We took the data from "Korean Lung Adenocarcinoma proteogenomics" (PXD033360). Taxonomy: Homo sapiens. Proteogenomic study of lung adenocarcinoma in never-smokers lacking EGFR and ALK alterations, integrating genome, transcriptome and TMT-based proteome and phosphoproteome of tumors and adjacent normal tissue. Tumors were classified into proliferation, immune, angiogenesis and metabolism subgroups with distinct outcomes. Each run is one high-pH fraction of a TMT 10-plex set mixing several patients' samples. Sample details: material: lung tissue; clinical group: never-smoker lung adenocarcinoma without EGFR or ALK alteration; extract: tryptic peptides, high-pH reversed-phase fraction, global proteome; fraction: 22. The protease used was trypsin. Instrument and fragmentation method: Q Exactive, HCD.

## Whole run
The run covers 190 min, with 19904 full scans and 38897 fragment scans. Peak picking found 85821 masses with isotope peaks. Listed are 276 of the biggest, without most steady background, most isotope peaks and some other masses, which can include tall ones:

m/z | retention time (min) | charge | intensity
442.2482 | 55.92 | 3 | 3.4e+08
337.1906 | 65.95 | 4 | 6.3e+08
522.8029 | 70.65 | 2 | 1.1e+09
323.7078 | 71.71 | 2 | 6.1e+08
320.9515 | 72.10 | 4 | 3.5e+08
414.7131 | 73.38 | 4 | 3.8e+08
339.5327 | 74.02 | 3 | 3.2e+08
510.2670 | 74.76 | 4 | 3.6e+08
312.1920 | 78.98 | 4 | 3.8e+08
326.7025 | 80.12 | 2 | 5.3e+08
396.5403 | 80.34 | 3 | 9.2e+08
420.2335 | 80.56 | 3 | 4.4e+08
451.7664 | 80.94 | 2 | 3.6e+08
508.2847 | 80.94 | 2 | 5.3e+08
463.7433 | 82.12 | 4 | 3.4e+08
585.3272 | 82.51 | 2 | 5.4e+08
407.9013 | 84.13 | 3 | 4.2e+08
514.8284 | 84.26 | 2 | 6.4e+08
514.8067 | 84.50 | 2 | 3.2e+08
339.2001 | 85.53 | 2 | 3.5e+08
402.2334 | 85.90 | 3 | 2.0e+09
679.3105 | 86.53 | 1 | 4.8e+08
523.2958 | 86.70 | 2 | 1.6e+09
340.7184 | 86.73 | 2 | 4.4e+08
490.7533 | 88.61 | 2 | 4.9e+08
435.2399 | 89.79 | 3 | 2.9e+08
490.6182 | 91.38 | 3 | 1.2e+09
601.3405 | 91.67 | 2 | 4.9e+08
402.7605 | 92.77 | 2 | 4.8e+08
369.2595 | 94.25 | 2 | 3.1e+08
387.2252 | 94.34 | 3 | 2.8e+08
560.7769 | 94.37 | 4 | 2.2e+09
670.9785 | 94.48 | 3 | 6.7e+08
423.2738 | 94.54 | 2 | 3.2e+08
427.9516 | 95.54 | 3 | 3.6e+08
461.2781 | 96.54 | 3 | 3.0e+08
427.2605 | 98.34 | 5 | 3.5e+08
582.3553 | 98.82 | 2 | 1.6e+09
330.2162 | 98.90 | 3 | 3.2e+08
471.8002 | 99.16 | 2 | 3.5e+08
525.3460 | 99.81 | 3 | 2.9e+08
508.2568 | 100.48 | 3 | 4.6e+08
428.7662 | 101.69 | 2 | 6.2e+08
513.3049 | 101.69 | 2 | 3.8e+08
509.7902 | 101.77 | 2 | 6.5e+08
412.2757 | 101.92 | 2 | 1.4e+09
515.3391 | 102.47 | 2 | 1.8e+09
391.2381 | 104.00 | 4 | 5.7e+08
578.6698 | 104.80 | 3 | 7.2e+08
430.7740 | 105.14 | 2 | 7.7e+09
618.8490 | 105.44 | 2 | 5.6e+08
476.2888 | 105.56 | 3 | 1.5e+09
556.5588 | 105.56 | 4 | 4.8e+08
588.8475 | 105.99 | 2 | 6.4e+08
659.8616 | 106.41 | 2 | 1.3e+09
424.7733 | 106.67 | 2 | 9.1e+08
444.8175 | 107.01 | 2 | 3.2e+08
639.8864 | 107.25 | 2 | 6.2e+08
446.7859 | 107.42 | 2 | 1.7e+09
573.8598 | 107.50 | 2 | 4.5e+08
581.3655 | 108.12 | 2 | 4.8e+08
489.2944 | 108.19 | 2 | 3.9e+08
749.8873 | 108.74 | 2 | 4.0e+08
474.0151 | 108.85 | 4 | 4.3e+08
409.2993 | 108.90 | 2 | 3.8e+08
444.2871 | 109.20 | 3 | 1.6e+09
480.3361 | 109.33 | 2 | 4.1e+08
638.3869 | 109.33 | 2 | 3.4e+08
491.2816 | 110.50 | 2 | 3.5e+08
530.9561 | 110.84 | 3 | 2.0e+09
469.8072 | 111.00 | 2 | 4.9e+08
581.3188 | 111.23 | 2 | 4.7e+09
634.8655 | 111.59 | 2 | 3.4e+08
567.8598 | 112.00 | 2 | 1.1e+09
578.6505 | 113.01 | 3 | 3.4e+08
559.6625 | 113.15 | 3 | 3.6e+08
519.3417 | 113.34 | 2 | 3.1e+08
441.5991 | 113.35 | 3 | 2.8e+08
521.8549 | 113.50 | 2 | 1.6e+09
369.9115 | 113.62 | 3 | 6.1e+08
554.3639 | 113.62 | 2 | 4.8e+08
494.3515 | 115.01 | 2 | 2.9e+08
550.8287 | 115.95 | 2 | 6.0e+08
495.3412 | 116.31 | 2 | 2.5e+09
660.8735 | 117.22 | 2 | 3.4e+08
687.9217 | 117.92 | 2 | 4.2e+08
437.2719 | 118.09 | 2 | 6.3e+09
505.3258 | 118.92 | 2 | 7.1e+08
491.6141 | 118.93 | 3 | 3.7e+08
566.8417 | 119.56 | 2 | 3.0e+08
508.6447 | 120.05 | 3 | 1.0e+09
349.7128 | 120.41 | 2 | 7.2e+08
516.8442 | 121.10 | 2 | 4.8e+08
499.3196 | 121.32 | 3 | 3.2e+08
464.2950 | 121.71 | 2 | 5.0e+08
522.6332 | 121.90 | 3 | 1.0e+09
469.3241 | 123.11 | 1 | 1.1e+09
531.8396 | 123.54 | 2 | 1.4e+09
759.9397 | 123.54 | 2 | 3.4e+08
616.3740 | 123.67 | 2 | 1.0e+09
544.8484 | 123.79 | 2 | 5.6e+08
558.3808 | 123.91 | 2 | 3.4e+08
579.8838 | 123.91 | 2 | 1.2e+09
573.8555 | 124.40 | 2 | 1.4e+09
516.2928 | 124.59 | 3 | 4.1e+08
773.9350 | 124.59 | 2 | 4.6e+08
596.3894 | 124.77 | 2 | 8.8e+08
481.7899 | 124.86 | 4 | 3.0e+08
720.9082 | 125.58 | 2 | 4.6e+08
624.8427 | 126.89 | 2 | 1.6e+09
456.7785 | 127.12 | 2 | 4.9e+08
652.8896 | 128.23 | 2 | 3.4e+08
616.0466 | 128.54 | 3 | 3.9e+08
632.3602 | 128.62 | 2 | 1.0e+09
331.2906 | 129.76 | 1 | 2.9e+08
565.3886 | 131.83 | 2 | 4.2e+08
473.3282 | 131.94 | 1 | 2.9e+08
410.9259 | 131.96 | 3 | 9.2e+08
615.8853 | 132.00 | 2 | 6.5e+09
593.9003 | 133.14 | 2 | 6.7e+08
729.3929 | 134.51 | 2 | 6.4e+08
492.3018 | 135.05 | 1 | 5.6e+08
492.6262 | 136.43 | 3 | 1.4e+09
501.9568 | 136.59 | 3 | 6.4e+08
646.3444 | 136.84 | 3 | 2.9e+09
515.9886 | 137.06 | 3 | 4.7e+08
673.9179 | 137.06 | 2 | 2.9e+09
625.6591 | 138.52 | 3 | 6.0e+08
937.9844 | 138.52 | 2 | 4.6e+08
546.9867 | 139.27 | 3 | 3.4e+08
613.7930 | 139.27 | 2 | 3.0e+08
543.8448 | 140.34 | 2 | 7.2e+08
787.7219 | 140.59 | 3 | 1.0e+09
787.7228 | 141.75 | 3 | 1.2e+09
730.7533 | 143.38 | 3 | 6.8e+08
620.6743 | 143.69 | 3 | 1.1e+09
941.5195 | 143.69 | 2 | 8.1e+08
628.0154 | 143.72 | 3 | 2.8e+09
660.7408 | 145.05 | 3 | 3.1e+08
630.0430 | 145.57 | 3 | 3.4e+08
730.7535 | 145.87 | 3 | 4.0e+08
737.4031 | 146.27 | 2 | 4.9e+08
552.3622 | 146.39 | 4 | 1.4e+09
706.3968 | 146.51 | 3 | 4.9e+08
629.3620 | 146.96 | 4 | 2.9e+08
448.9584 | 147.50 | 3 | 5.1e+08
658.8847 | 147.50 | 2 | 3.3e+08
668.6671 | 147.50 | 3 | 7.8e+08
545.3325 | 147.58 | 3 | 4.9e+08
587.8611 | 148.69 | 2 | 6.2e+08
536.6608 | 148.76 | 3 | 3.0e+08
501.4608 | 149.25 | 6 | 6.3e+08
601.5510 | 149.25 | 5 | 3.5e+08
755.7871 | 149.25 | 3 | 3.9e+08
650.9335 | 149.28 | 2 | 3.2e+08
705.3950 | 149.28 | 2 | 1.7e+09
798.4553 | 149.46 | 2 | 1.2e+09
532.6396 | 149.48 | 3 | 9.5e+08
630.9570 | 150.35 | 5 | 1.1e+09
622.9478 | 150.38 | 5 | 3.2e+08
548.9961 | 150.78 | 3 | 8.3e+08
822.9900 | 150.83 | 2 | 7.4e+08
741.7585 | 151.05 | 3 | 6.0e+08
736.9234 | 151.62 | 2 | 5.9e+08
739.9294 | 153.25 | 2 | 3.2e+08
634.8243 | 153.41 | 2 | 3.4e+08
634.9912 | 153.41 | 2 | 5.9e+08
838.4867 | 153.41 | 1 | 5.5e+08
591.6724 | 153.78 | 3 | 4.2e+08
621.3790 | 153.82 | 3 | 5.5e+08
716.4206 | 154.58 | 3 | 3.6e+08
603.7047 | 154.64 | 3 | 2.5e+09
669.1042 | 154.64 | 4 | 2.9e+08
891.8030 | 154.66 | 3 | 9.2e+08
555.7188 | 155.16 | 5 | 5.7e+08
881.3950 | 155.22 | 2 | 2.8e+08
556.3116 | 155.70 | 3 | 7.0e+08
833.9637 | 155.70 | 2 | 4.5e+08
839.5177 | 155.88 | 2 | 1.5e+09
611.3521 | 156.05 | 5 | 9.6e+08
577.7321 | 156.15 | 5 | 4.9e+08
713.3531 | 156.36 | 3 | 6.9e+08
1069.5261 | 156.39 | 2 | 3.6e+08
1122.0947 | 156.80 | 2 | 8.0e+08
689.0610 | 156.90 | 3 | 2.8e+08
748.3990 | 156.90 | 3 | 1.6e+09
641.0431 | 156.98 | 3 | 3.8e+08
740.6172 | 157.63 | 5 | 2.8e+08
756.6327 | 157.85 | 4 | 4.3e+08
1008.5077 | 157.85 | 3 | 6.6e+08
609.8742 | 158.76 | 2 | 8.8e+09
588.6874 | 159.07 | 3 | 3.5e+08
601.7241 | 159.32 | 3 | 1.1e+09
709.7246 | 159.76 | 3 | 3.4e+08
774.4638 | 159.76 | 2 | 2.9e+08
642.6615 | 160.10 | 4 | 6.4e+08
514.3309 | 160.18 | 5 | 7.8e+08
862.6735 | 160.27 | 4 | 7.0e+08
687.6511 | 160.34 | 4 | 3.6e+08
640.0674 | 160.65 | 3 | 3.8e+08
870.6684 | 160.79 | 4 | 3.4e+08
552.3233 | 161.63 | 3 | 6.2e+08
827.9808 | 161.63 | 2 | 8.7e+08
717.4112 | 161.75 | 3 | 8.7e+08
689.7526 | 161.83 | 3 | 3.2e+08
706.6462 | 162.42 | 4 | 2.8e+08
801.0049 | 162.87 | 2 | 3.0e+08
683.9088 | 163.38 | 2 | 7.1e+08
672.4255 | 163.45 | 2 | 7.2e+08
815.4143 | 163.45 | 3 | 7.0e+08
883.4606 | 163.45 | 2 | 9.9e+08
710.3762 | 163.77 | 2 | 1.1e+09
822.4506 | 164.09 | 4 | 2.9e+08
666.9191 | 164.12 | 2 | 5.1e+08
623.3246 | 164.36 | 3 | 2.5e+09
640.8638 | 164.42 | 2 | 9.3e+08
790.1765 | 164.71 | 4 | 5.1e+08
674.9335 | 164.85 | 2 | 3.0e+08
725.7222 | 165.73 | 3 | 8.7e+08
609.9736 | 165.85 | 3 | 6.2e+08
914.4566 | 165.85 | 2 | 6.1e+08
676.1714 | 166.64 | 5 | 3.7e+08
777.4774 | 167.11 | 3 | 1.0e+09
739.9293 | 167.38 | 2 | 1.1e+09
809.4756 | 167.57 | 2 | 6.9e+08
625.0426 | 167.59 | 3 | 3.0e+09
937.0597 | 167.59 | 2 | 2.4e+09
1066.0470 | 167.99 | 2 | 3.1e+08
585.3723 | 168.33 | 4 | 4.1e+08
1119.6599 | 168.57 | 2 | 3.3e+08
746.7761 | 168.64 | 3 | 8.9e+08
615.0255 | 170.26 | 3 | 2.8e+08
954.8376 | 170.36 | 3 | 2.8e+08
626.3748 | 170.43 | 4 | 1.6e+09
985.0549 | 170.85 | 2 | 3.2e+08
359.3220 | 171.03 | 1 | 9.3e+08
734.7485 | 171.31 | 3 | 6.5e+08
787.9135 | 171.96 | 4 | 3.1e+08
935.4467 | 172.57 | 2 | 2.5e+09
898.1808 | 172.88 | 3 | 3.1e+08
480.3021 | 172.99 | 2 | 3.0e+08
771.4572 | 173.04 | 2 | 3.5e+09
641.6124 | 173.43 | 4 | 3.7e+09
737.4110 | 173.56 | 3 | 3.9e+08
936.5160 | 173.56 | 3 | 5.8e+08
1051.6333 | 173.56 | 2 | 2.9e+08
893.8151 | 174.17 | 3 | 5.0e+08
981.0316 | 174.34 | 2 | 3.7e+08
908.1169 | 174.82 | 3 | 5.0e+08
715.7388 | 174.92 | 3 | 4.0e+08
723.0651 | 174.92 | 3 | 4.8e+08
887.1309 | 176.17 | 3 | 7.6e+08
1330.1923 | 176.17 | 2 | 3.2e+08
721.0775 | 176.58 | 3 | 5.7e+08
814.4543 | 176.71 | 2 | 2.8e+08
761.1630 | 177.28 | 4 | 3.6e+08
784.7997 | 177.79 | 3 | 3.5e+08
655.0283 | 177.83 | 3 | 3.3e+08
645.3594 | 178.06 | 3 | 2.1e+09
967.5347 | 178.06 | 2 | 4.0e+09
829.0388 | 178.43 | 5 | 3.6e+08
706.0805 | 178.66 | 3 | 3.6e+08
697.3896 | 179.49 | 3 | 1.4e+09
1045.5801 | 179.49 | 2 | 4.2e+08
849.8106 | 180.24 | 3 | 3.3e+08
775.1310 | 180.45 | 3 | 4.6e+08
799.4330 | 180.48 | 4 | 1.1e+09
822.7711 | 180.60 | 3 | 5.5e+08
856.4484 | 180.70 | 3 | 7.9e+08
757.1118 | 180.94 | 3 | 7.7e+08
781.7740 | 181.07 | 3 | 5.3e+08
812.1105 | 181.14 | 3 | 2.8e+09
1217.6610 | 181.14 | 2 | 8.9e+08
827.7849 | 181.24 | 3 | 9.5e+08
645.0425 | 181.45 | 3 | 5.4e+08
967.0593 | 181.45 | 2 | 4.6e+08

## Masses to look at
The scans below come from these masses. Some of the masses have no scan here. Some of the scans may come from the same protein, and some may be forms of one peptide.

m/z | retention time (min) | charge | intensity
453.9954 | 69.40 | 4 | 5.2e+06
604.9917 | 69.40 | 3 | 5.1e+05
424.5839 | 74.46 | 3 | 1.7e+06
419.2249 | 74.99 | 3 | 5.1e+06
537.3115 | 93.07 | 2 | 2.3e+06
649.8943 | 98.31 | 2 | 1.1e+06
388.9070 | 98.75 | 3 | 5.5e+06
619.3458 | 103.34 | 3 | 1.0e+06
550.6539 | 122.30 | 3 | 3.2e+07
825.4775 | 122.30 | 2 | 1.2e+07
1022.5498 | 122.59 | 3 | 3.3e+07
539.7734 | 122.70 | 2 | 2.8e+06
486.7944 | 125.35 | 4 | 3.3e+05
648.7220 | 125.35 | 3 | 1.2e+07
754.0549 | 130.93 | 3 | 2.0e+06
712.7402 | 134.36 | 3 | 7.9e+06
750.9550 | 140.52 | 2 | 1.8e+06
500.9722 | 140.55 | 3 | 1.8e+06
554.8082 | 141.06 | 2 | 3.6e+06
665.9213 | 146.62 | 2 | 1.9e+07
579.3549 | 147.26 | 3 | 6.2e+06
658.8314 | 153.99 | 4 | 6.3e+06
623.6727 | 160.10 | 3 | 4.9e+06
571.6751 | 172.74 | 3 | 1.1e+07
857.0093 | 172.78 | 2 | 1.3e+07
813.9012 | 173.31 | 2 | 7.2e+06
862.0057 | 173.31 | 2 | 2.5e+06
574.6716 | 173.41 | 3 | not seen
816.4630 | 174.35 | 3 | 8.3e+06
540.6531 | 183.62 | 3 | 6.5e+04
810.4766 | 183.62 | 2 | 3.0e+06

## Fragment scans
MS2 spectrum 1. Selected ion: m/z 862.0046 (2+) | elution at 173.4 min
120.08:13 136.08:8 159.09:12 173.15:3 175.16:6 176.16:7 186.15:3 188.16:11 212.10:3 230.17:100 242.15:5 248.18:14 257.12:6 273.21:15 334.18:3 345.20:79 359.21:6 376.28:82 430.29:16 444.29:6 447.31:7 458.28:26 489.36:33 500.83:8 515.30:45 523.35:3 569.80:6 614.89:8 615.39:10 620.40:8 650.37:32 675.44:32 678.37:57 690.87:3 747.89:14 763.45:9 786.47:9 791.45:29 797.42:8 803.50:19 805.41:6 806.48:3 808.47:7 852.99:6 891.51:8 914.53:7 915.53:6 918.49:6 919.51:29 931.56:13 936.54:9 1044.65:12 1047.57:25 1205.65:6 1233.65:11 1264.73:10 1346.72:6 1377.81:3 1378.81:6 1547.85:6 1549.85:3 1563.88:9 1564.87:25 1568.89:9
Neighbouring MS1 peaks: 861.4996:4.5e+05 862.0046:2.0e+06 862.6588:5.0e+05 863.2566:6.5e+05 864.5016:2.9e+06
Candidate: [TMT6plex]-DLGYLQQWLK[TMT6plex] picked at isotope +1 [confident]
Fragment assignments: 136.08 (imm(Y)), 159.09 (imm(W)), 230.17 (cleaved tag), 242.15 (int LQ), 257.12 (int QQ), 334.18 (int LGY), 345.20 (b1), 376.28 (y1), 430.29 (a2), 458.28 (b2), 489.36 (y2), 515.30 (b3), 650.37 (a4), 675.44 (y3), 678.37 (b4), 763.45 (a5), 786.47 (y4-NH3), 791.45 (b5), 803.50 (y4), 852.99 (precursor-NH3²⁺), 891.51 (a6), 914.53 (y5-NH3), 919.51 (b6), 931.56 (y5), 1044.65 (y6), 1047.57 (b7), 1205.65 (a8), 1233.65 (b8), 1264.73 (y8), 1346.72 (b9), 1377.81 (y9), 1378.81 (y9 13C)

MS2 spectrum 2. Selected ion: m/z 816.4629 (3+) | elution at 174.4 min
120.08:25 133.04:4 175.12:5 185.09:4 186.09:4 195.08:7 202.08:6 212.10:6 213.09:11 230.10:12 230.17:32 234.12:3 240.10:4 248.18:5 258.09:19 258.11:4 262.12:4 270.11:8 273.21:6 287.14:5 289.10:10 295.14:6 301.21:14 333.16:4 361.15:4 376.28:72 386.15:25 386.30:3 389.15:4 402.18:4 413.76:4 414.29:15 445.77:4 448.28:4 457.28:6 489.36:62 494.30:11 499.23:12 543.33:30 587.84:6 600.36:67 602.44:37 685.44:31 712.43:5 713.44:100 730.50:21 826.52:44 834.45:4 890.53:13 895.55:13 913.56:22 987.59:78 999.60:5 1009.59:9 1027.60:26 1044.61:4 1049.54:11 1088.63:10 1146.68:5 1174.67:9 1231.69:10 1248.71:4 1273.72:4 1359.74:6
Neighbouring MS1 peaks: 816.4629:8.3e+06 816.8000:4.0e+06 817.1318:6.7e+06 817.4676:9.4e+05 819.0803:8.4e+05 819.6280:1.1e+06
Candidate: [TMT6plex]-ALEGIISNFGQTPC[Carbamidomethyl]QLLK[TMT6plex] [confident]
Fragment assignments: 120.08 (imm(F)), 133.04 (imm(C(cam))), 186.09 (int GQ), 202.08 (int SN), 230.10 (int PC[Carbamidomethyl]-CO), 230.17 (cleaved tag), 234.12 (int NF-CO), 258.09 (int PC[Carbamidomethyl]), 262.12 (int NF), 273.21 (a1), 287.14 (int GQT), 289.10 (int C[Carbamidomethyl]Q), 301.21 (b1), 333.16 (int FGQ), 376.28 (y1), 386.15 (int PC[Carbamidomethyl]Q), 386.30 (a2), 402.18 (int C[Carbamidomethyl]QL), 414.29 (b2), 445.77 (y5²⁺), 489.36 (y2), 494.30 (y6²⁺), 499.23 (int PC[Carbamidomethyl]QL), 543.33 (b3), 600.36 (b4), 602.44 (y3), 685.44 (a5), 713.44 (b5), 730.50 (y4), 826.52 (b6), 890.53 (y5), 895.55 (b7-H2O), 913.56 (b7), 987.59 (y6), 999.60 (a8), 1009.59 (b8-H2O), 1027.60 (b8), 1088.63 (y7), 1146.68 (a9), 1174.67 (b9), 1231.69 (b10), 1273.72 (y9), 1359.74 (b11)

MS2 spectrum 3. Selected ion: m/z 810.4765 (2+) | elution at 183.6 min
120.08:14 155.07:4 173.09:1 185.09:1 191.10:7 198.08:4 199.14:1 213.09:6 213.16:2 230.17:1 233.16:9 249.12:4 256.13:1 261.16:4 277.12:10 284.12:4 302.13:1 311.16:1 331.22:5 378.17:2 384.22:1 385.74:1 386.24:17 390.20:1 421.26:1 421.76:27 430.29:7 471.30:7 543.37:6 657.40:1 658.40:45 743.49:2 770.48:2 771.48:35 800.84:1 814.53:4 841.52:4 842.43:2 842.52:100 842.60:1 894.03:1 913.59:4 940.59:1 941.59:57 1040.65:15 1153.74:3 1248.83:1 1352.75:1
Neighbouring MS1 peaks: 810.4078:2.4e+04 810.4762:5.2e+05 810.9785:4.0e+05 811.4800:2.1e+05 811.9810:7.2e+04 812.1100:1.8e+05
Candidate: [TMT6plex]-TVLDLAVVLFETA [confident]
Fragment assignments: 120.08 (imm(F)), 173.09 (y2-H2O), 191.10 (y2), 199.14 (int VV), 213.16 (int VL), 230.17 (cleaved tag), 233.16 (int LF-CO), 249.12 (int FE-CO), 261.16 (int LF), 277.12 (int FE), 302.13 (y3-H2O), 331.22 (b1), 378.17 (int FET), 390.20 (int LFE), 430.29 (b2), 543.37 (b3), 658.40 (b4), 743.49 (a5), 771.48 (b5), 814.53 (a6), 842.52 (b6), 913.59 (a7), 941.59 (b7), 1040.65 (b8), 1153.74 (b9)

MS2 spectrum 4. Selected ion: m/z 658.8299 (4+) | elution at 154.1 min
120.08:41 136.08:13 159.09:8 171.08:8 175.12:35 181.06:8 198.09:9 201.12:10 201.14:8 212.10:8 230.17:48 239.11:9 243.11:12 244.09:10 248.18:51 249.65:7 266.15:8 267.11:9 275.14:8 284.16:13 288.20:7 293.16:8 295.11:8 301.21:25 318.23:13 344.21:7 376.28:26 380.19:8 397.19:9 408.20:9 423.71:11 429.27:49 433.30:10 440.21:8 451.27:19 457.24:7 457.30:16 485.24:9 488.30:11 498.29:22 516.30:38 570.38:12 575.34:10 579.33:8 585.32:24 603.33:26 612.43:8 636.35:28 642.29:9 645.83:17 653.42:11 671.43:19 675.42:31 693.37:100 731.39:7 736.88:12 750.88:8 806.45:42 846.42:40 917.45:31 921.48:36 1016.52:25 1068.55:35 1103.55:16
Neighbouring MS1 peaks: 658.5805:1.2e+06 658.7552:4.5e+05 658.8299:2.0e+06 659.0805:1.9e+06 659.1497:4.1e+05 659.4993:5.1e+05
Candidate: [TMT6plex]-AQSSQDAVSSM[Oxidation]NLFDLGGQYLR [confident]
Fragment assignments: 120.08 (imm(F)), 136.08 (imm(Y)), 175.12 (y1), 230.17 (cleaved tag), 243.11 (int GGQ), 244.09 (int QD), 288.20 (y2), 301.21 (b1), 429.27 (b2), 451.27 (y3), 488.30 (a3), 498.29 (b3-H2O), 516.30 (b3), 575.34 (a4), 579.33 (y4), 585.32 (b4-H2O), 603.33 (b4), 636.35 (y5), 693.37 (y6), 731.39 (b5), 806.45 (y7), 846.42 (b6), 917.45 (b7), 921.48 (y8), 1016.52 (b8), 1068.55 (y9), 1103.55 (b9)

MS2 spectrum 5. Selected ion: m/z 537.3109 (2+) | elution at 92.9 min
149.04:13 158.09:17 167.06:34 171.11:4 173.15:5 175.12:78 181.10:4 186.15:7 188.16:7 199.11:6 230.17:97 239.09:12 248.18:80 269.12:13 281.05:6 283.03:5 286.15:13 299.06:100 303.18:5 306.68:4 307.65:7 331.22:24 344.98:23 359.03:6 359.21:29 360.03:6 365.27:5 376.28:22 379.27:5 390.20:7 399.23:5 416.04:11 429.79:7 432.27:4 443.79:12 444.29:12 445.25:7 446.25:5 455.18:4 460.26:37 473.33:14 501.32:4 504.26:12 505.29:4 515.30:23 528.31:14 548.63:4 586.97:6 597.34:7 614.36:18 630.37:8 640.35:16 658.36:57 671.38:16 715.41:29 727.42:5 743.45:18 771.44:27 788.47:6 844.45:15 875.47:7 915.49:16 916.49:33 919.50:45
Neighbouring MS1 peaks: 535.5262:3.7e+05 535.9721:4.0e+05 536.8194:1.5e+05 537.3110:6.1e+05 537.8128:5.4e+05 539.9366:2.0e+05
Candidate: [TMT6plex]-ETPTLQR [probable]
Fragment assignments: 158.09 (y1-NH3), 175.12 (y1), 230.17 (cleaved tag), 286.15 (y2-NH3), 303.18 (y2), 331.22 (a1), 359.21 (b1), 399.23 (y3-NH3), 432.27 (a2), 460.26 (b2), 528.31 (precursor-H2O²⁺), 597.34 (y5-NH3), 614.36 (y5), 630.37 (a4), 640.35 (b4-H2O), 658.36 (b4), 715.41 (y6), 743.45 (a5), 771.44 (b5)

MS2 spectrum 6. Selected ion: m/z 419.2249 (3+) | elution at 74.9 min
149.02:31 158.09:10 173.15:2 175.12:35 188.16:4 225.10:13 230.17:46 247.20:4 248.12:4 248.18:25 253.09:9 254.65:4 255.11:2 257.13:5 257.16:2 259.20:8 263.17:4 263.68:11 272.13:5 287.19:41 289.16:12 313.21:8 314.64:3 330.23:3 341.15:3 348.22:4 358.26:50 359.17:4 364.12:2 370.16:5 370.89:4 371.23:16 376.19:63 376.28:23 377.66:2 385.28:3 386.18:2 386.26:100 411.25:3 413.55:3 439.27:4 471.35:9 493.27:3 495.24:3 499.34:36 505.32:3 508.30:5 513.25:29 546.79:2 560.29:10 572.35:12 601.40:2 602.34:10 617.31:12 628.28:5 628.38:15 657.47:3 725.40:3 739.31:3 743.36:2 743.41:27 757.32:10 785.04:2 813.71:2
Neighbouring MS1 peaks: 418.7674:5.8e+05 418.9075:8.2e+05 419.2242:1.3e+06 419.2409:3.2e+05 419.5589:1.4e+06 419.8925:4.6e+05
Candidate: [TMT6plex]-GVIEDHSNR [confident]
Fragment assignments: 158.09 (y1-NH3), 175.12 (y1), 225.10 (int HS), 230.17 (cleaved tag), 248.12 (y4-H2O²⁺), 253.09 (int DH), 257.13 (y4²⁺), 259.20 (a1), 272.13 (y2-NH3), 287.19 (b1), 289.16 (y2), 314.64 (y5²⁺), 358.26 (a2), 359.17 (y3-NH3), 370.16 (y6-H2O²⁺), 376.19 (y3), 386.26 (b2), 413.55 (precursor-NH3³⁺), 471.35 (a3), 495.24 (y4-H2O), 499.34 (b3), 513.25 (y4), 628.28 (y5), 628.38 (b4), 725.40 (b5-H2O), 739.31 (y6-H2O), 743.41 (b5), 757.32 (y6)

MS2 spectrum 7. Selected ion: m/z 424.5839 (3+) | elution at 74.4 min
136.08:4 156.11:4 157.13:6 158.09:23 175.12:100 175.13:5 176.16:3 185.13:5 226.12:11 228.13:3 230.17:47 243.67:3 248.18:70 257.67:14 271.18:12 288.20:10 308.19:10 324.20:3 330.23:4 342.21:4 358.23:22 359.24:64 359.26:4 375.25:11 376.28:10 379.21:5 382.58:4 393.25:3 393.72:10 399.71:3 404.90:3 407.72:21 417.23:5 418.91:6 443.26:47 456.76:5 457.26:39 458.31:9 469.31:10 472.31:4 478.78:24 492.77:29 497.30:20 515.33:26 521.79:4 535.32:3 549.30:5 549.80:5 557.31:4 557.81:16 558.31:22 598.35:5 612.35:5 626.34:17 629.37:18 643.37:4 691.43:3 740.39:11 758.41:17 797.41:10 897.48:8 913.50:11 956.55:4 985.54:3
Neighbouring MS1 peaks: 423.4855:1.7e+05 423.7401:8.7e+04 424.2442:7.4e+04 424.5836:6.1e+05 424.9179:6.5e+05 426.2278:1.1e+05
Candidate: [TMT6plex]-QRENGVALR [confident]
Fragment assignments: 157.13 (int AL-CO), 158.09 (y1-NH3), 175.12 (y1), 185.13 (int AL), 228.13 (int GVA), 230.17 (cleaved tag), 257.67 (b2²⁺), 271.18 (y2-NH3), 288.20 (y2), 330.23 (a1), 342.21 (y3-NH3), 358.23 (b1), 359.24 (y3), 379.21 (b4²⁺), 407.72 (b5²⁺), 418.91 (precursor-NH3³⁺), 457.26 (b6²⁺), 458.31 (y4), 492.77 (b7²⁺), 497.30 (b2-NH3), 515.33 (y5), 612.35 (y6-NH3), 626.34 (b3-NH3), 629.37 (y6), 643.37 (b3), 740.39 (b4-NH3), 758.41 (y7), 797.41 (b5-NH3), 897.48 (y8-NH3), 913.50 (b6)

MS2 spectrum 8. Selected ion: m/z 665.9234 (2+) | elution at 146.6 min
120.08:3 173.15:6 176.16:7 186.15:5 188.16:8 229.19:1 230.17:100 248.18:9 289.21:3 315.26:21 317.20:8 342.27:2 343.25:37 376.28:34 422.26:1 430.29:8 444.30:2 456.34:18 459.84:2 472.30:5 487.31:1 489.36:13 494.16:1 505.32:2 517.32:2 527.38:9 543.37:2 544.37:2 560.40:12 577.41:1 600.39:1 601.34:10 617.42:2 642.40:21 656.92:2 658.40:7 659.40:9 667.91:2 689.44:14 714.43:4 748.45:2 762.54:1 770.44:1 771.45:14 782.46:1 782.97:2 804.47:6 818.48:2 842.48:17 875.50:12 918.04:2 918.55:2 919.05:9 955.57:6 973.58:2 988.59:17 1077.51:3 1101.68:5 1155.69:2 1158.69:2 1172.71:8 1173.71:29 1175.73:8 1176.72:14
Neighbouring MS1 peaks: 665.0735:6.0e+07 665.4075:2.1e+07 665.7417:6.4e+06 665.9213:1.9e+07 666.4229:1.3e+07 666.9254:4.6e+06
Candidate: [TMT6plex]-ILADEALK[TMT6plex] [confident]
Fragment assignments: 230.17 (cleaved tag), 315.26 (a1), 343.25 (b1), 376.28 (y1), 456.34 (b2), 489.36 (y2), 527.38 (b3), 543.37 (y3-NH3), 560.40 (y3), 642.40 (b4), 656.92 (precursor-H2O²⁺), 689.44 (y4), 771.45 (b5), 804.47 (y5), 842.48 (b6), 875.50 (y6), 955.57 (b7), 988.59 (y7)

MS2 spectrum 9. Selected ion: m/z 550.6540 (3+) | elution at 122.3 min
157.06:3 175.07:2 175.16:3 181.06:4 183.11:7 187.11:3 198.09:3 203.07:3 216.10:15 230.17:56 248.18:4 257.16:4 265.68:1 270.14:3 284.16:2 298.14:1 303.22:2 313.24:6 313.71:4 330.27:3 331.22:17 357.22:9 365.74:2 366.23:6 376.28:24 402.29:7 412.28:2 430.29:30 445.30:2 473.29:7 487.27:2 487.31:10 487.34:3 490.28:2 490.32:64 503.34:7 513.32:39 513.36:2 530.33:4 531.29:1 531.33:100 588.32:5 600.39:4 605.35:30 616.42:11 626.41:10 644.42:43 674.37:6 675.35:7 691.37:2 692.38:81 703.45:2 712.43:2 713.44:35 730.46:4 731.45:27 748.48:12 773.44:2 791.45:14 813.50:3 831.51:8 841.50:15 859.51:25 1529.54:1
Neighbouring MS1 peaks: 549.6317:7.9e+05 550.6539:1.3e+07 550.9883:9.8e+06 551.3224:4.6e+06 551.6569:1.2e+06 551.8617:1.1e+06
Candidate: [TMT6plex]-TVTISQVSDNK[TMT6plex] [confident]
Fragment assignments: 175.07 (int SD-CO), 187.11 (int VS), 198.09 (int SQ-H2O), 203.07 (int SD), 216.10 (int SQ), 230.17 (cleaved tag), 303.22 (a1), 331.22 (b1), 376.28 (y1), 402.29 (a2), 412.28 (b2-H2O), 430.29 (b2), 473.29 (y2-NH3), 490.32 (y2), 503.34 (a3), 513.32 (b3-H2O), 531.33 (b3), 588.32 (y3-NH3), 605.35 (y3), 616.42 (a4), 626.41 (b4-H2O), 644.42 (b4), 674.37 (y4-H2O), 675.35 (y4-NH3), 692.38 (y4), 703.45 (a5), 713.44 (b5-H2O), 731.45 (b5), 773.44 (y5-H2O), 791.45 (y5), 831.51 (a6), 841.50 (b6-H2O), 859.51 (b6)

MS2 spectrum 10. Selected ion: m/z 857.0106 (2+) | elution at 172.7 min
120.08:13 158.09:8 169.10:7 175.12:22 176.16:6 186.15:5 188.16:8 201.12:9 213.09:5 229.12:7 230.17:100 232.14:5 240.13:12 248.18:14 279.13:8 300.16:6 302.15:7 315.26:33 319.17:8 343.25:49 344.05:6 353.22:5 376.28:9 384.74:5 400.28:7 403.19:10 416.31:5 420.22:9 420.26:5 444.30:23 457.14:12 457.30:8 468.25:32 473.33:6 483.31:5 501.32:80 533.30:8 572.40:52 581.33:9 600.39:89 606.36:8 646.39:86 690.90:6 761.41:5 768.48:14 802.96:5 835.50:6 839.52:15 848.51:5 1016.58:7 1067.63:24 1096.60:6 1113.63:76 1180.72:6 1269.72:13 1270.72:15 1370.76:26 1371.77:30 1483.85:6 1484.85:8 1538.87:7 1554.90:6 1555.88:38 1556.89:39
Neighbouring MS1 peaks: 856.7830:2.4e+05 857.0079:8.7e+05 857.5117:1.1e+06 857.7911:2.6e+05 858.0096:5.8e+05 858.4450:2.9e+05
Candidate: [TMT6plex]-LTGVPAALDLITSGR [confident]
Fragment assignments: 158.09 (y1-NH3), 169.10 (int PA), 175.12 (y1), 201.12 (int LD-CO), 229.12 (int LD), 230.17 (cleaved tag), 232.14 (y2), 240.13 (int PAA), 300.16 (int ALD), 302.15 (y3-NH3), 315.26 (a1), 319.17 (y3), 343.25 (b1), 353.22 (int PAAL), 403.19 (y4-NH3), 416.31 (a2), 420.22 (y4), 444.30 (b2), 468.25 (int PAALD), 473.33 (a3), 483.31 (b3-H2O), 501.32 (b3), 533.30 (y5), 572.40 (a4), 581.33 (int PAALDL), 600.39 (b4), 646.39 (y6), 761.41 (y7), 768.48 (b6), 839.52 (b7), 1016.58 (y10), 1067.63 (b9), 1096.60 (y11-NH3), 1113.63 (y11), 1180.72 (b10), 1269.72 (y13), 1270.72 (y13 13C), 1370.76 (y14), 1371.77 (y14 13C)

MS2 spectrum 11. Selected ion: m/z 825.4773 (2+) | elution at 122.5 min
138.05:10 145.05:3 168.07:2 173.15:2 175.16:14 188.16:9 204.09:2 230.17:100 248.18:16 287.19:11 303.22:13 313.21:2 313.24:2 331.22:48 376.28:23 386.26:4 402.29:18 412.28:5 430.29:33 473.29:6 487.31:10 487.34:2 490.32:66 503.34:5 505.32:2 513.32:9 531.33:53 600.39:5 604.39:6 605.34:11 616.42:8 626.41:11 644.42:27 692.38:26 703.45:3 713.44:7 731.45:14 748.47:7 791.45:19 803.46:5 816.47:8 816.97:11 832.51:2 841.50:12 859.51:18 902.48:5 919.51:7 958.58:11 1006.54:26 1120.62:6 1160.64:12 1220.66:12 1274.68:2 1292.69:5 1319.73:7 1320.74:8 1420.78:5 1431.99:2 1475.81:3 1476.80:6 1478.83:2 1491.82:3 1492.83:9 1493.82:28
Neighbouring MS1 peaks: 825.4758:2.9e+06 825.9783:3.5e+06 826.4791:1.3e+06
The same neutral mass as scan 9, at another charge and at about the same time. The peaks in common include that scan's b4, b5, b6, y1, y2, y3, y4 and y5.
Candidate: [TMT6plex]-TVTISQVSDNK[TMT6plex] [confident]
Fragment assignments: 230.17 (cleaved tag), 303.22 (a1), 331.22 (b1), 376.28 (y1), 402.29 (a2), 412.28 (b2-H2O), 430.29 (b2), 473.29 (y2-NH3), 490.32 (y2), 503.34 (a3), 513.32 (b3-H2O), 531.33 (b3), 605.34 (y3), 616.42 (a4), 626.41 (b4-H2O), 644.42 (b4), 692.38 (y4), 703.45 (a5), 713.44 (b5-H2O), 731.45 (b5), 791.45 (y5), 816.47 (precursor-H2O²⁺), 816.97 (precursor-H2O²⁺ 13C), 841.50 (b6-H2O), 859.51 (b6), 902.48 (y6-NH3), 919.51 (y6), 958.58 (b7), 1006.54 (y7), 1160.64 (b9), 1220.66 (y9), 1274.68 (b10), 1319.73 (y10), 1320.74 (y10 13C)

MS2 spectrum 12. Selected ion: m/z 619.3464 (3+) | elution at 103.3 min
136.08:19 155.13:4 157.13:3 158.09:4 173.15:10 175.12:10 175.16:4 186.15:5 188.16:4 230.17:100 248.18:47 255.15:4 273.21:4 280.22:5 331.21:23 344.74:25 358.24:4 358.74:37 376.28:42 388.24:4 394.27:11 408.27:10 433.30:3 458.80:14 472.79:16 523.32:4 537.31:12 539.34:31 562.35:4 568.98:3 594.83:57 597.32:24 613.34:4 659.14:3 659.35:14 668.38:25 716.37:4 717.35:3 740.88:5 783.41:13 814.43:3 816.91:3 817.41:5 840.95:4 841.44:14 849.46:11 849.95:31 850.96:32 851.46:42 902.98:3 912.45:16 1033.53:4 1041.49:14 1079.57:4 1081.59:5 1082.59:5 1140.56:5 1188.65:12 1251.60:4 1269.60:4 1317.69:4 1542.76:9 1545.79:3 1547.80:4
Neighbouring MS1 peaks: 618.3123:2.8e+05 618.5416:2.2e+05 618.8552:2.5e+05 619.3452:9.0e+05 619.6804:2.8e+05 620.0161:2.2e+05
Candidate: [TMT6plex]-K[TMT6plex]EVEEDEYK[TMT6plex] [confident]
Fragment assignments: 136.08 (imm(Y)), 230.17 (cleaved tag), 358.74 (b2²⁺), 376.28 (y1), 408.27 (b3²⁺), 472.79 (b4²⁺), 537.31 (b5²⁺), 539.34 (y2), 594.83 (b6²⁺), 613.34 (precursor-H2O³⁺), 659.35 (b7²⁺), 668.38 (y3), 740.88 (b8²⁺), 783.41 (y4), 912.45 (y5), 1041.49 (y6), 1140.56 (y7), 1188.65 (b6), 1251.60 (y8-H2O), 1269.60 (y8), 1317.69 (b7)

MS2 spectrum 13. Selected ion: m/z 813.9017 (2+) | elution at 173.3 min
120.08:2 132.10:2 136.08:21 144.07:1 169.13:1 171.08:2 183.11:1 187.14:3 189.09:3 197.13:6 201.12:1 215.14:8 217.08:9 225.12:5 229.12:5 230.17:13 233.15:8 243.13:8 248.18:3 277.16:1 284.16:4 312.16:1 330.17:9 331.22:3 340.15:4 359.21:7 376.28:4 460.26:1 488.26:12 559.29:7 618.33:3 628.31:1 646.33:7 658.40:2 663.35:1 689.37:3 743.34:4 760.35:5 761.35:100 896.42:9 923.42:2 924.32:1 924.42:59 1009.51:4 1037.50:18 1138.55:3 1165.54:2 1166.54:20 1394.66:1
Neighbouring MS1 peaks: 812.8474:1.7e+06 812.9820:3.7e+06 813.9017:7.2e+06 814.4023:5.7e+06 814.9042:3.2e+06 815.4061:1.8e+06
Candidate: [TMT6plex]-EEASDYLELDTI [confident]
Fragment assignments: 132.10 (y1), 136.08 (imm(Y)), 189.09 (int DT-CO), 201.12 (int LD-CO), 215.14 (y2-H2O), 217.08 (int DT), 225.12 (int LE-H2O), 229.12 (int LD), 230.17 (cleaved tag), 233.15 (y2), 243.13 (int LE), 277.16 (int YL), 330.17 (y3-H2O), 331.22 (a1), 359.21 (b1), 460.26 (a2), 488.26 (b2), 559.29 (b3), 618.33 (a4), 628.31 (b4-H2O), 646.33 (b4), 743.34 (b5-H2O), 761.35 (b5), 896.42 (a6), 924.42 (b6), 1009.51 (a7), 1037.50 (b7), 1138.55 (a8), 1166.54 (b8), 1394.66 (b10)

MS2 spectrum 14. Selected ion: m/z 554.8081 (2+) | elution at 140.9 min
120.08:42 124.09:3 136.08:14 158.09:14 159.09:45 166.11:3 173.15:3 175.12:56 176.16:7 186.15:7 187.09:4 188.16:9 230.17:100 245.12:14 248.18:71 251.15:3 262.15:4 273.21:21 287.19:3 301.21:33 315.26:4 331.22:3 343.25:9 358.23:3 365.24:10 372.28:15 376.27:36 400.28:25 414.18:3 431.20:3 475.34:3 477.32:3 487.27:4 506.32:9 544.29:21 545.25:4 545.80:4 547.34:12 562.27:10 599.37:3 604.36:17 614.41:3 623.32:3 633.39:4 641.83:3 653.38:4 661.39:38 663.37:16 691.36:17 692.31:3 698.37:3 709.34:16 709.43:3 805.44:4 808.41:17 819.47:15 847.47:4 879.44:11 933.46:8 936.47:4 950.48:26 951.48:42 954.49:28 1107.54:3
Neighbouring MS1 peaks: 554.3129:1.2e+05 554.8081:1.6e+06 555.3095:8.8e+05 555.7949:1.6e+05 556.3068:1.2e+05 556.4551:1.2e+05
Candidate: [TMT6plex]-AVFGGWSR [confident]
Fragment assignments: 120.08 (imm(F)), 158.09 (y1-NH3), 159.09 (imm(W)), 175.12 (y1), 230.17 (cleaved tag), 245.12 (y2-NH3), 262.15 (y2), 273.21 (a1), 301.21 (b1), 372.28 (a2), 400.28 (b2), 431.20 (y3-NH3), 545.25 (y5-NH3), 545.80 (precursor-H2O²⁺), 547.34 (b3), 562.27 (y5), 604.36 (b4), 633.39 (a5), 661.39 (b5), 692.31 (y6-NH3), 709.34 (y6), 808.41 (y7), 819.47 (a6), 847.47 (b6)

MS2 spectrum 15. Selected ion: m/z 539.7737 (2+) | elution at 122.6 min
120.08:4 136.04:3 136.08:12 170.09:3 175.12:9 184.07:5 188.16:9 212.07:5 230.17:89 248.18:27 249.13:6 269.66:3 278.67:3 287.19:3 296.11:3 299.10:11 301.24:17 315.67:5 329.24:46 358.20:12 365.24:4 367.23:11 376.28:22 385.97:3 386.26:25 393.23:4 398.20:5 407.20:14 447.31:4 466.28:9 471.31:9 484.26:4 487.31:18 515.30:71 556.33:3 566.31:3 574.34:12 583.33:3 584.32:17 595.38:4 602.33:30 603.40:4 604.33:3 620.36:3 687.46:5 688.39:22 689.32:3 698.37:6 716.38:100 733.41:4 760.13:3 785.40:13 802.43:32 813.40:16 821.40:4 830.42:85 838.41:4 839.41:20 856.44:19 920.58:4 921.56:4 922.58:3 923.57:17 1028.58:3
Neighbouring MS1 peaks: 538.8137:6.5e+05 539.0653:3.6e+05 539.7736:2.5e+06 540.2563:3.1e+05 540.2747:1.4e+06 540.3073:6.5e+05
Candidate: [TMT6plex]-VGESNNMV [probable]
Fragment assignments: 230.17 (cleaved tag), 249.13 (y2), 301.24 (a1), 329.24 (b1), 386.26 (b2), 487.31 (a3), 515.30 (b3), 574.34 (a4), 584.32 (b4-H2O), 602.33 (b4), 688.39 (a5), 698.37 (b5-H2O), 716.38 (b5), 802.43 (a6), 813.40 (b6-NH3), 830.42 (b6)

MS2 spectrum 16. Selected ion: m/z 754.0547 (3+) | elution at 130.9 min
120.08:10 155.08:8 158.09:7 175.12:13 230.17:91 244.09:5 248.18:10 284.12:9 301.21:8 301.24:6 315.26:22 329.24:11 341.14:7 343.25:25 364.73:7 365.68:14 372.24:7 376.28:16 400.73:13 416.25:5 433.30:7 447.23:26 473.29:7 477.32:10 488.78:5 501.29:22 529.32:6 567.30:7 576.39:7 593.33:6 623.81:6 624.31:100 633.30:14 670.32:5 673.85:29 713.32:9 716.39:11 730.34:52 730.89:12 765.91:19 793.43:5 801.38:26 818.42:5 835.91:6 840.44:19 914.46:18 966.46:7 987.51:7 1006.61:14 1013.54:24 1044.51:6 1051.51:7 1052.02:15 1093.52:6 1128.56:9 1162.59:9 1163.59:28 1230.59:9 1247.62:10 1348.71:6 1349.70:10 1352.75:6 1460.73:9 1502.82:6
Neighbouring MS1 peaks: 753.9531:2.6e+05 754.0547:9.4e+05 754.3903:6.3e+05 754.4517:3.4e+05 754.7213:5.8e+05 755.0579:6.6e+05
Candidate: [TMT6plex]-VAERDGFQDVLAPGEGSAGR [confident]
Fragment assignments: 120.08 (imm(F)), 155.08 (int PG), 158.09 (y1-NH3), 175.12 (y1), 230.17 (cleaved tag), 244.09 (int QD), 284.12 (int PGE), 301.24 (a1), 329.24 (b1), 341.14 (int PGEG), 365.68 (y8²⁺), 400.73 (b5²⁺), 447.23 (y5), 529.32 (b3), 624.31 (b9²⁺), 633.30 (y7), 673.85 (b10²⁺), 713.32 (y8-NH3), 730.34 (y8), 765.91 (b12²⁺), 801.38 (y9), 840.44 (b6-NH3), 914.46 (y10), 966.46 (y19²⁺), 987.51 (b7-NH3), 1013.54 (y11), 1128.56 (y12), 1230.59 (b9-NH3), 1247.62 (b9)

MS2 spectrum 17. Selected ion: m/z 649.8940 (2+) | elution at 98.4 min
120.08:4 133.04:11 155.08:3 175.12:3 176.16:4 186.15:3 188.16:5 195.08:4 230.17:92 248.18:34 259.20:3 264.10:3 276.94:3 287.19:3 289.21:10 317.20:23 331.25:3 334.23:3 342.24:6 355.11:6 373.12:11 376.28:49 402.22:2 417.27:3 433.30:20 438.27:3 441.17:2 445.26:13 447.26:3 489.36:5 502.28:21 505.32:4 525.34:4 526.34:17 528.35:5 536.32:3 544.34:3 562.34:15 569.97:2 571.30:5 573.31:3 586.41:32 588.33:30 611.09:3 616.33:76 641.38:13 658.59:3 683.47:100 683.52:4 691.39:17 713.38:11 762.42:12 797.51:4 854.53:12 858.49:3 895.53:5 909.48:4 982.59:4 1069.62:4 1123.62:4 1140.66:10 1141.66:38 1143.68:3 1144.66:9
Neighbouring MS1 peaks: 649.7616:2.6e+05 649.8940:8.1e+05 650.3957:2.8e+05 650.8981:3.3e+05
Candidate: [TMT6plex]-SQGNPPLK[TMT6plex] [confident]
Fragment assignments: 230.17 (cleaved tag), 289.21 (a1), 317.20 (b1), 342.24 (y4²⁺), 376.28 (y1), 417.27 (a2), 445.26 (b2), 489.36 (y2), 502.28 (b3), 586.41 (y3), 588.33 (a4), 616.33 (b4), 641.38 (precursor-NH3²⁺), 683.47 (y4), 713.38 (b5), 797.51 (y5), 854.53 (y6), 982.59 (y7)

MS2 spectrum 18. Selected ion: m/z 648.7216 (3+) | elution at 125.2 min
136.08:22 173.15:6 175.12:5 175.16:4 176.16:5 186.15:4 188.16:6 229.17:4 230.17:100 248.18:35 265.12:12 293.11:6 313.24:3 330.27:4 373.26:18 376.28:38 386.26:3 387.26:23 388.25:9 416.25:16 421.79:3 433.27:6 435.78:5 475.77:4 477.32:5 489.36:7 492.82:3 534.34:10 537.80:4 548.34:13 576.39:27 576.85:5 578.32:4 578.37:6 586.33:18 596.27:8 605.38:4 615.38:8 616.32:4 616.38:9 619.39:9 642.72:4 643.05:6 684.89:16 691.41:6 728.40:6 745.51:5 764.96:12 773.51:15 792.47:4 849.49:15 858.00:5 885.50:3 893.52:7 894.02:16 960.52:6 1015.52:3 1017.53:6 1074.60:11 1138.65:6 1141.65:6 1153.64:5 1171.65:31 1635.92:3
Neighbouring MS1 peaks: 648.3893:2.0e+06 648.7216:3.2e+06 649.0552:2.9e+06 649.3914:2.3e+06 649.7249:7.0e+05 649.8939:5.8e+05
Candidate: [TMT6plex]-WK[TMT6plex]PPQGTDSIK[TMT6plex] [confident]
Fragment assignments: 230.17 (cleaved tag), 376.28 (y1), 387.26 (b2²⁺), 388.25 (a1), 416.25 (b1), 435.78 (b3²⁺), 489.36 (y2), 537.80 (y8²⁺), 548.34 (b5²⁺), 576.39 (y3), 576.85 (b6²⁺), 586.33 (y9²⁺), 596.27 (int PPQGTD), 642.72 (precursor-H2O³⁺), 643.05 (precursor-NH3³⁺), 684.89 (b8²⁺), 691.41 (y4), 728.40 (b9²⁺), 745.51 (a2), 764.96 (y10²⁺), 773.51 (b2), 792.47 (y5), 849.49 (y6), 960.52 (y7-NH3), 1074.60 (y8), 1153.64 (y9-H2O), 1171.65 (y9)

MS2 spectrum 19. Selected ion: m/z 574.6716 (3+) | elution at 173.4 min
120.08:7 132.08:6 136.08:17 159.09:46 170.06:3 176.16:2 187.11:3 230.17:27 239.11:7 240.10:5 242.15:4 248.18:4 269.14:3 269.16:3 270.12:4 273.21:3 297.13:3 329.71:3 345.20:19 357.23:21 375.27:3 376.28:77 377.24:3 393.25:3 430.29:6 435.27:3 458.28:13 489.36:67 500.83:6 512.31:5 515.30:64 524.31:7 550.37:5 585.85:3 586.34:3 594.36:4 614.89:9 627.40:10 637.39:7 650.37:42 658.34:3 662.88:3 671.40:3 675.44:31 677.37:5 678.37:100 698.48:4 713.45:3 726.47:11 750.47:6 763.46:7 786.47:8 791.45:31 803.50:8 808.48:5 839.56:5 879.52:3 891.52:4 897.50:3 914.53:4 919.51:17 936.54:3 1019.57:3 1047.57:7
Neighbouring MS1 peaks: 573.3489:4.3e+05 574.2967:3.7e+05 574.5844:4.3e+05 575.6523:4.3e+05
Candidate: [TMT6plex]-DLGYLQQWLK[TMT6plex] [confident]
Fragment assignments: 136.08 (imm(Y)), 159.09 (imm(W)), 230.17 (cleaved tag), 242.15 (int LQ), 329.71 (y3-NH3²⁺), 345.20 (b1), 376.28 (y1), 430.29 (a2), 458.28 (b2), 489.36 (y2), 515.30 (b3), 650.37 (a4), 675.44 (y3), 678.37 (b4), 763.46 (a5), 786.47 (y4-NH3), 791.45 (b5), 803.50 (y4), 891.52 (a6), 914.53 (y5-NH3), 919.51 (b6), 1019.57 (a7), 1047.57 (b7)

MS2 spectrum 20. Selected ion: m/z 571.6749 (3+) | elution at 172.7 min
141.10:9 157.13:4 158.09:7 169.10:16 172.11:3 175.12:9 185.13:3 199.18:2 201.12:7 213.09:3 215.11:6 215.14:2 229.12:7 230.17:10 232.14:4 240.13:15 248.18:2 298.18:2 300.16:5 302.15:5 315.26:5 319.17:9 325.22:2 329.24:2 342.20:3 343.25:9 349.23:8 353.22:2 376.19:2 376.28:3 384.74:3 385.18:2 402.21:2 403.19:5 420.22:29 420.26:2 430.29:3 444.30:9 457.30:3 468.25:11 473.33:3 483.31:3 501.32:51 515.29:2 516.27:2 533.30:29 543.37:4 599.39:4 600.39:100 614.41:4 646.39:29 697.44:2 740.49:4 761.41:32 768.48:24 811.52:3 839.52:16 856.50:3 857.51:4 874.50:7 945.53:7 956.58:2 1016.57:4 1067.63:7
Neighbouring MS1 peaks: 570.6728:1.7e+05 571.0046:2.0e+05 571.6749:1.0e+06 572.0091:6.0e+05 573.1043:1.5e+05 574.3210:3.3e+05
Same neutral mass as scan 10, at another charge and at about the same time. Recurring here: scan 10's y1, y2, y3, y4, y5, y6, y7 and y10.
Candidate: [TMT6plex]-LTGVPAALDLITSGR [confident]
Fragment assignments: 141.10 (int PA-CO), 157.13 (int AL-CO), 158.09 (y1-NH3), 169.10 (int PA), 175.12 (y1), 185.13 (int AL), 201.12 (int LD-CO), 215.11 (y2-NH3), 215.14 (int IT), 229.12 (int LD), 230.17 (cleaved tag), 232.14 (y2), 240.13 (int PAA), 300.16 (int ALD), 302.15 (y3-NH3), 315.26 (a1), 319.17 (y3), 342.20 (int LDL), 343.25 (b1), 353.22 (int PAAL), 402.21 (y4-H2O), 403.19 (y4-NH3), 420.22 (y4), 444.30 (b2), 468.25 (int PAALD), 473.33 (a3), 483.31 (b3-H2O), 501.32 (b3), 515.29 (y5-H2O), 516.27 (y5-NH3), 533.30 (y5), 600.39 (b4), 646.39 (y6), 697.44 (b5), 740.49 (a6), 761.41 (y7), 768.48 (b6), 811.52 (a7), 839.52 (b7), 874.50 (y8), 945.53 (y9), 1016.57 (y10), 1067.63 (b9)

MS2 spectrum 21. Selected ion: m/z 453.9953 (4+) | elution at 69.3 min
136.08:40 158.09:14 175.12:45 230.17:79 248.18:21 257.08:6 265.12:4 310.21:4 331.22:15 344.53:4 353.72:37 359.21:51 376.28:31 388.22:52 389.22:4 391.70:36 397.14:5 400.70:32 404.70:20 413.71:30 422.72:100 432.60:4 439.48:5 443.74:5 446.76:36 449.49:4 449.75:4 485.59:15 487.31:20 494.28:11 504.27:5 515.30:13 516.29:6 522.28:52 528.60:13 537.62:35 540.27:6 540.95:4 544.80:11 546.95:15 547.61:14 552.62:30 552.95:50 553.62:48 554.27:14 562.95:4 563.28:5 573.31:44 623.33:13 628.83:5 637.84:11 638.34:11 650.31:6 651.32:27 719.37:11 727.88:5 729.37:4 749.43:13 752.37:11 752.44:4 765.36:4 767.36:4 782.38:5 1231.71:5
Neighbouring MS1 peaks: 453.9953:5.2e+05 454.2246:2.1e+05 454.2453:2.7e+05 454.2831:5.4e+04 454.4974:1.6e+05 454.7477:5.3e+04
Candidate: [TMT6plex]-EYEGGRGESSK[TMT6plex]R [confident]
Fragment assignments: 136.08 (imm(Y)), 158.09 (y1-NH3), 175.12 (y1), 230.17 (cleaved tag), 310.21 (y3²⁺), 331.22 (a1), 353.72 (y4²⁺), 359.21 (b1), 388.22 (y9³⁺), 446.76 (y6²⁺), 449.49 (precursor-H2O⁴⁺), 485.59 (y11³⁺), 494.28 (a2), 504.27 (b2-H2O), 516.29 (y7-NH3²⁺), 522.28 (b2), 544.80 (y8-NH3²⁺), 546.95 (b11³⁺), 554.27 (b8²⁺), 573.31 (y9-NH3²⁺), 623.33 (a3), 637.84 (y10-NH3²⁺), 638.34 (y10-NH3²⁺ 13C), 651.32 (b3), 719.37 (y11-NH3²⁺), 727.88 (y11²⁺), 765.36 (b5)

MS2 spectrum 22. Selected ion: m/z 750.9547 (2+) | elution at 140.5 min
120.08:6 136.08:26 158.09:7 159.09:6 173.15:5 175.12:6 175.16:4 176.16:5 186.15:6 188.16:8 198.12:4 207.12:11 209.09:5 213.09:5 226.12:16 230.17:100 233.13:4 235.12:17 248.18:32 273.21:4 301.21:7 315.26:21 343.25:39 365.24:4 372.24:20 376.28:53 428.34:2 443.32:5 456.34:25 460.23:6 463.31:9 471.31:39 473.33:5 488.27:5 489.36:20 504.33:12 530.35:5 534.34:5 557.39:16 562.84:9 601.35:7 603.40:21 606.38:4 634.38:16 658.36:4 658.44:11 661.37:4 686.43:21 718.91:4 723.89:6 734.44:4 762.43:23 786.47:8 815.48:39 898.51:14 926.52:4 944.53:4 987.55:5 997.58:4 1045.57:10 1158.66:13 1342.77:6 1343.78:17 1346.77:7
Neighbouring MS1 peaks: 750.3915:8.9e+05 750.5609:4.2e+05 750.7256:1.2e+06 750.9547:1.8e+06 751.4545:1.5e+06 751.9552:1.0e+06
Candidate: [TMT6plex]-LLTEPDVQK[TMT6plex] [confident]
Fragment assignments: 230.17 (cleaved tag), 315.26 (a1), 343.25 (b1), 376.28 (y1), 428.34 (a2), 456.34 (b2), 504.33 (y2), 557.39 (b3), 603.40 (y3), 658.44 (a4), 686.43 (b4), 815.48 (y5), 898.51 (b6), 926.52 (y6-H2O), 944.53 (y6), 997.58 (b7), 1045.57 (y7), 1158.66 (y8)

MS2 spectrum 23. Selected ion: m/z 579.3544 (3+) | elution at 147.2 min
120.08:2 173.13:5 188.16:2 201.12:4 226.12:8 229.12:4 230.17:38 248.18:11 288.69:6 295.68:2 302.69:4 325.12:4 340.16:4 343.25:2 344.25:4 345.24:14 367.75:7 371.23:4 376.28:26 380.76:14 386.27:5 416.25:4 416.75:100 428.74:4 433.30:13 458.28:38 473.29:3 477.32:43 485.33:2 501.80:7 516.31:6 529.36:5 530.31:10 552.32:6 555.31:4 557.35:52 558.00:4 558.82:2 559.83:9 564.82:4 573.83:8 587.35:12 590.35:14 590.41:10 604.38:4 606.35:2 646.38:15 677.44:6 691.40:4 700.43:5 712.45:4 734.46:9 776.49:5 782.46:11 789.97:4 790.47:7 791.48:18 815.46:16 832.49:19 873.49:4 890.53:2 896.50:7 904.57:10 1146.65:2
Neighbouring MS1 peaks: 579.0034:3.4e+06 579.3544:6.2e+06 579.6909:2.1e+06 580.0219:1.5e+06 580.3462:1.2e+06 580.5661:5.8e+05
Candidate: [TMT6plex]-RFAIDIGGSLTK[TMT6plex] [confident]
Fragment assignments: 120.08 (imm(F)), 173.13 (int SL-CO), 201.12 (int SL), 229.12 (int ID), 230.17 (cleaved tag), 302.69 (b3²⁺), 376.28 (y1), 386.27 (b1), 416.75 (b5²⁺), 473.29 (b6²⁺), 477.32 (y2), 501.80 (b7²⁺), 516.31 (b2-NH3), 530.31 (b8²⁺), 564.82 (b9-H2O²⁺), 573.83 (b9²⁺), 587.35 (b3-NH3), 590.41 (y3), 604.38 (b3), 677.44 (y4), 700.43 (b4-NH3), 734.46 (y5), 791.48 (y6), 815.46 (b5-NH3), 832.49 (b5), 904.57 (y7), 1146.65 (b9)

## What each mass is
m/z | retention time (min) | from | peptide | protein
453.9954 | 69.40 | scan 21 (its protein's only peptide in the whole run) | [TMT6plex]-EYEGGRGESSK[TMT6plex]R | SSRP1 (rests on one peptide)
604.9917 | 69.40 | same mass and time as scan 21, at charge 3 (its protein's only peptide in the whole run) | [TMT6plex]-EYEGGRGESSK[TMT6plex]R | SSRP1 (rests on one peptide)
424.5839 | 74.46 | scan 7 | [TMT6plex]-QRENGVALR | PANK4
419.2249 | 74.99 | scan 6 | [TMT6plex]-GVIEDHSNR | HSP90B1 (or a close relative)
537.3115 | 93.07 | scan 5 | [TMT6plex]-ETPTLQR | PNPLA6
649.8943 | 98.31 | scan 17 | [TMT6plex]-SQGNPPLK[TMT6plex] | EHHADH
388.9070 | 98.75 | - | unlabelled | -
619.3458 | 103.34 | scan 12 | [TMT6plex]-K[TMT6plex]EVEEDEYK[TMT6plex] | HSP90B1
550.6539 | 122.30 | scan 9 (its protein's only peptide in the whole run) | [TMT6plex]-TVTISQVSDNK[TMT6plex] | SH3KBP1 (rests on one peptide)
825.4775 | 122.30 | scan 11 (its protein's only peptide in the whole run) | [TMT6plex]-TVTISQVSDNK[TMT6plex] | SH3KBP1 (rests on one peptide)
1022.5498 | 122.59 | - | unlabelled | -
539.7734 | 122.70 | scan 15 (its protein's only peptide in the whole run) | [TMT6plex]-VGESNNMV | GOLT1B (rests on one peptide)
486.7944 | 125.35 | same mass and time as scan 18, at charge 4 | [TMT6plex]-WK[TMT6plex]PPQGTDSIK[TMT6plex] | PUF60
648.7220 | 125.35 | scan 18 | [TMT6plex]-WK[TMT6plex]PPQGTDSIK[TMT6plex] | PUF60
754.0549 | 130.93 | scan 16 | [TMT6plex]-VAERDGFQDVLAPGEGSAGR | PNPLA6
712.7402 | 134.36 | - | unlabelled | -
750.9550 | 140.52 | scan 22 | [TMT6plex]-LLTEPDVQK[TMT6plex] | NBEAL2
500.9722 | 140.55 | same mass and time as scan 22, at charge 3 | [TMT6plex]-LLTEPDVQK[TMT6plex] | NBEAL2
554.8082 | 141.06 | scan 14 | [TMT6plex]-AVFGGWSR | PNPLA6
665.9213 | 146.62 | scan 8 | [TMT6plex]-ILADEALK[TMT6plex] | EHHADH
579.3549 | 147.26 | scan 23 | [TMT6plex]-RFAIDIGGSLTK[TMT6plex] | PANK4
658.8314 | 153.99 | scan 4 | [TMT6plex]-AQSSQDAVSSM[Oxidation]NLFDLGGQYLR | PUF60
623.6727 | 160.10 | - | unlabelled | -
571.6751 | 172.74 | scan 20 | [TMT6plex]-LTGVPAALDLITSGR | EHHADH
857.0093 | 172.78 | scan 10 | [TMT6plex]-LTGVPAALDLITSGR | EHHADH
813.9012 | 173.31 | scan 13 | [TMT6plex]-EEASDYLELDTI | HSP90B1
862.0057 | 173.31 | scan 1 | [TMT6plex]-DLGYLQQWLK[TMT6plex] picked at isotope +1 | NBEAL2
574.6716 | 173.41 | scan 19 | [TMT6plex]-DLGYLQQWLK[TMT6plex] | NBEAL2
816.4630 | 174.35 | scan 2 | [TMT6plex]-ALEGIISNFGQTPC[Carbamidomethyl]QLLK[TMT6plex] | NBEAL2
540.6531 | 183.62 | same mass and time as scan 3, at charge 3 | [TMT6plex]-TVLDLAVVLFETA | HSP90B1
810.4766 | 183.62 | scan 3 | [TMT6plex]-TVLDLAVVLFETA | HSP90B1

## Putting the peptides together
- Scans 1, 2, 19 and 22: 3 peptides of Neurobeachin-like protein 2 (NBEAL2, Q6ZNJ1). These scans cover residues 19-28, 363-371 and 2322-2339 of its 2754 residues.
- Scans 3, 6, 12 and 13: 4 peptides of Endoplasmin (HSP90B1, P14625). These scans cover residues 253-264, 348-356, 495-503 and 709-721 of its 803 residues. 1 of the peptides could also come from a close relative.
- Scans 4 and 18: 2 peptides of Poly(U)-binding-splicing factor PUF60 (PUF60, Q9UHX1). These scans cover residues 33-43 and 277-298 of its 559 residues.
- Scans 5, 14 and 16: 3 peptides of Patatin-like phospholipase domain-containing protein 6 (PNPLA6, Q8IY17). These scans cover residues 26-45, 154-160 and 1252-1259 of its 1375 residues.
- Scans 7 and 23: 2 peptides of 4'-phosphopantetheine phosphatase (PANK4, Q9NVE7). These scans cover residues 36-47 and 528-536 of its 773 residues.
- Scans 8, 10, 17 and 20: 3 peptides of Peroxisomal bifunctional enzyme (EHHADH, Q08426). These scans cover residues 142-156, 158-165 and 703-710 of its 723 residues.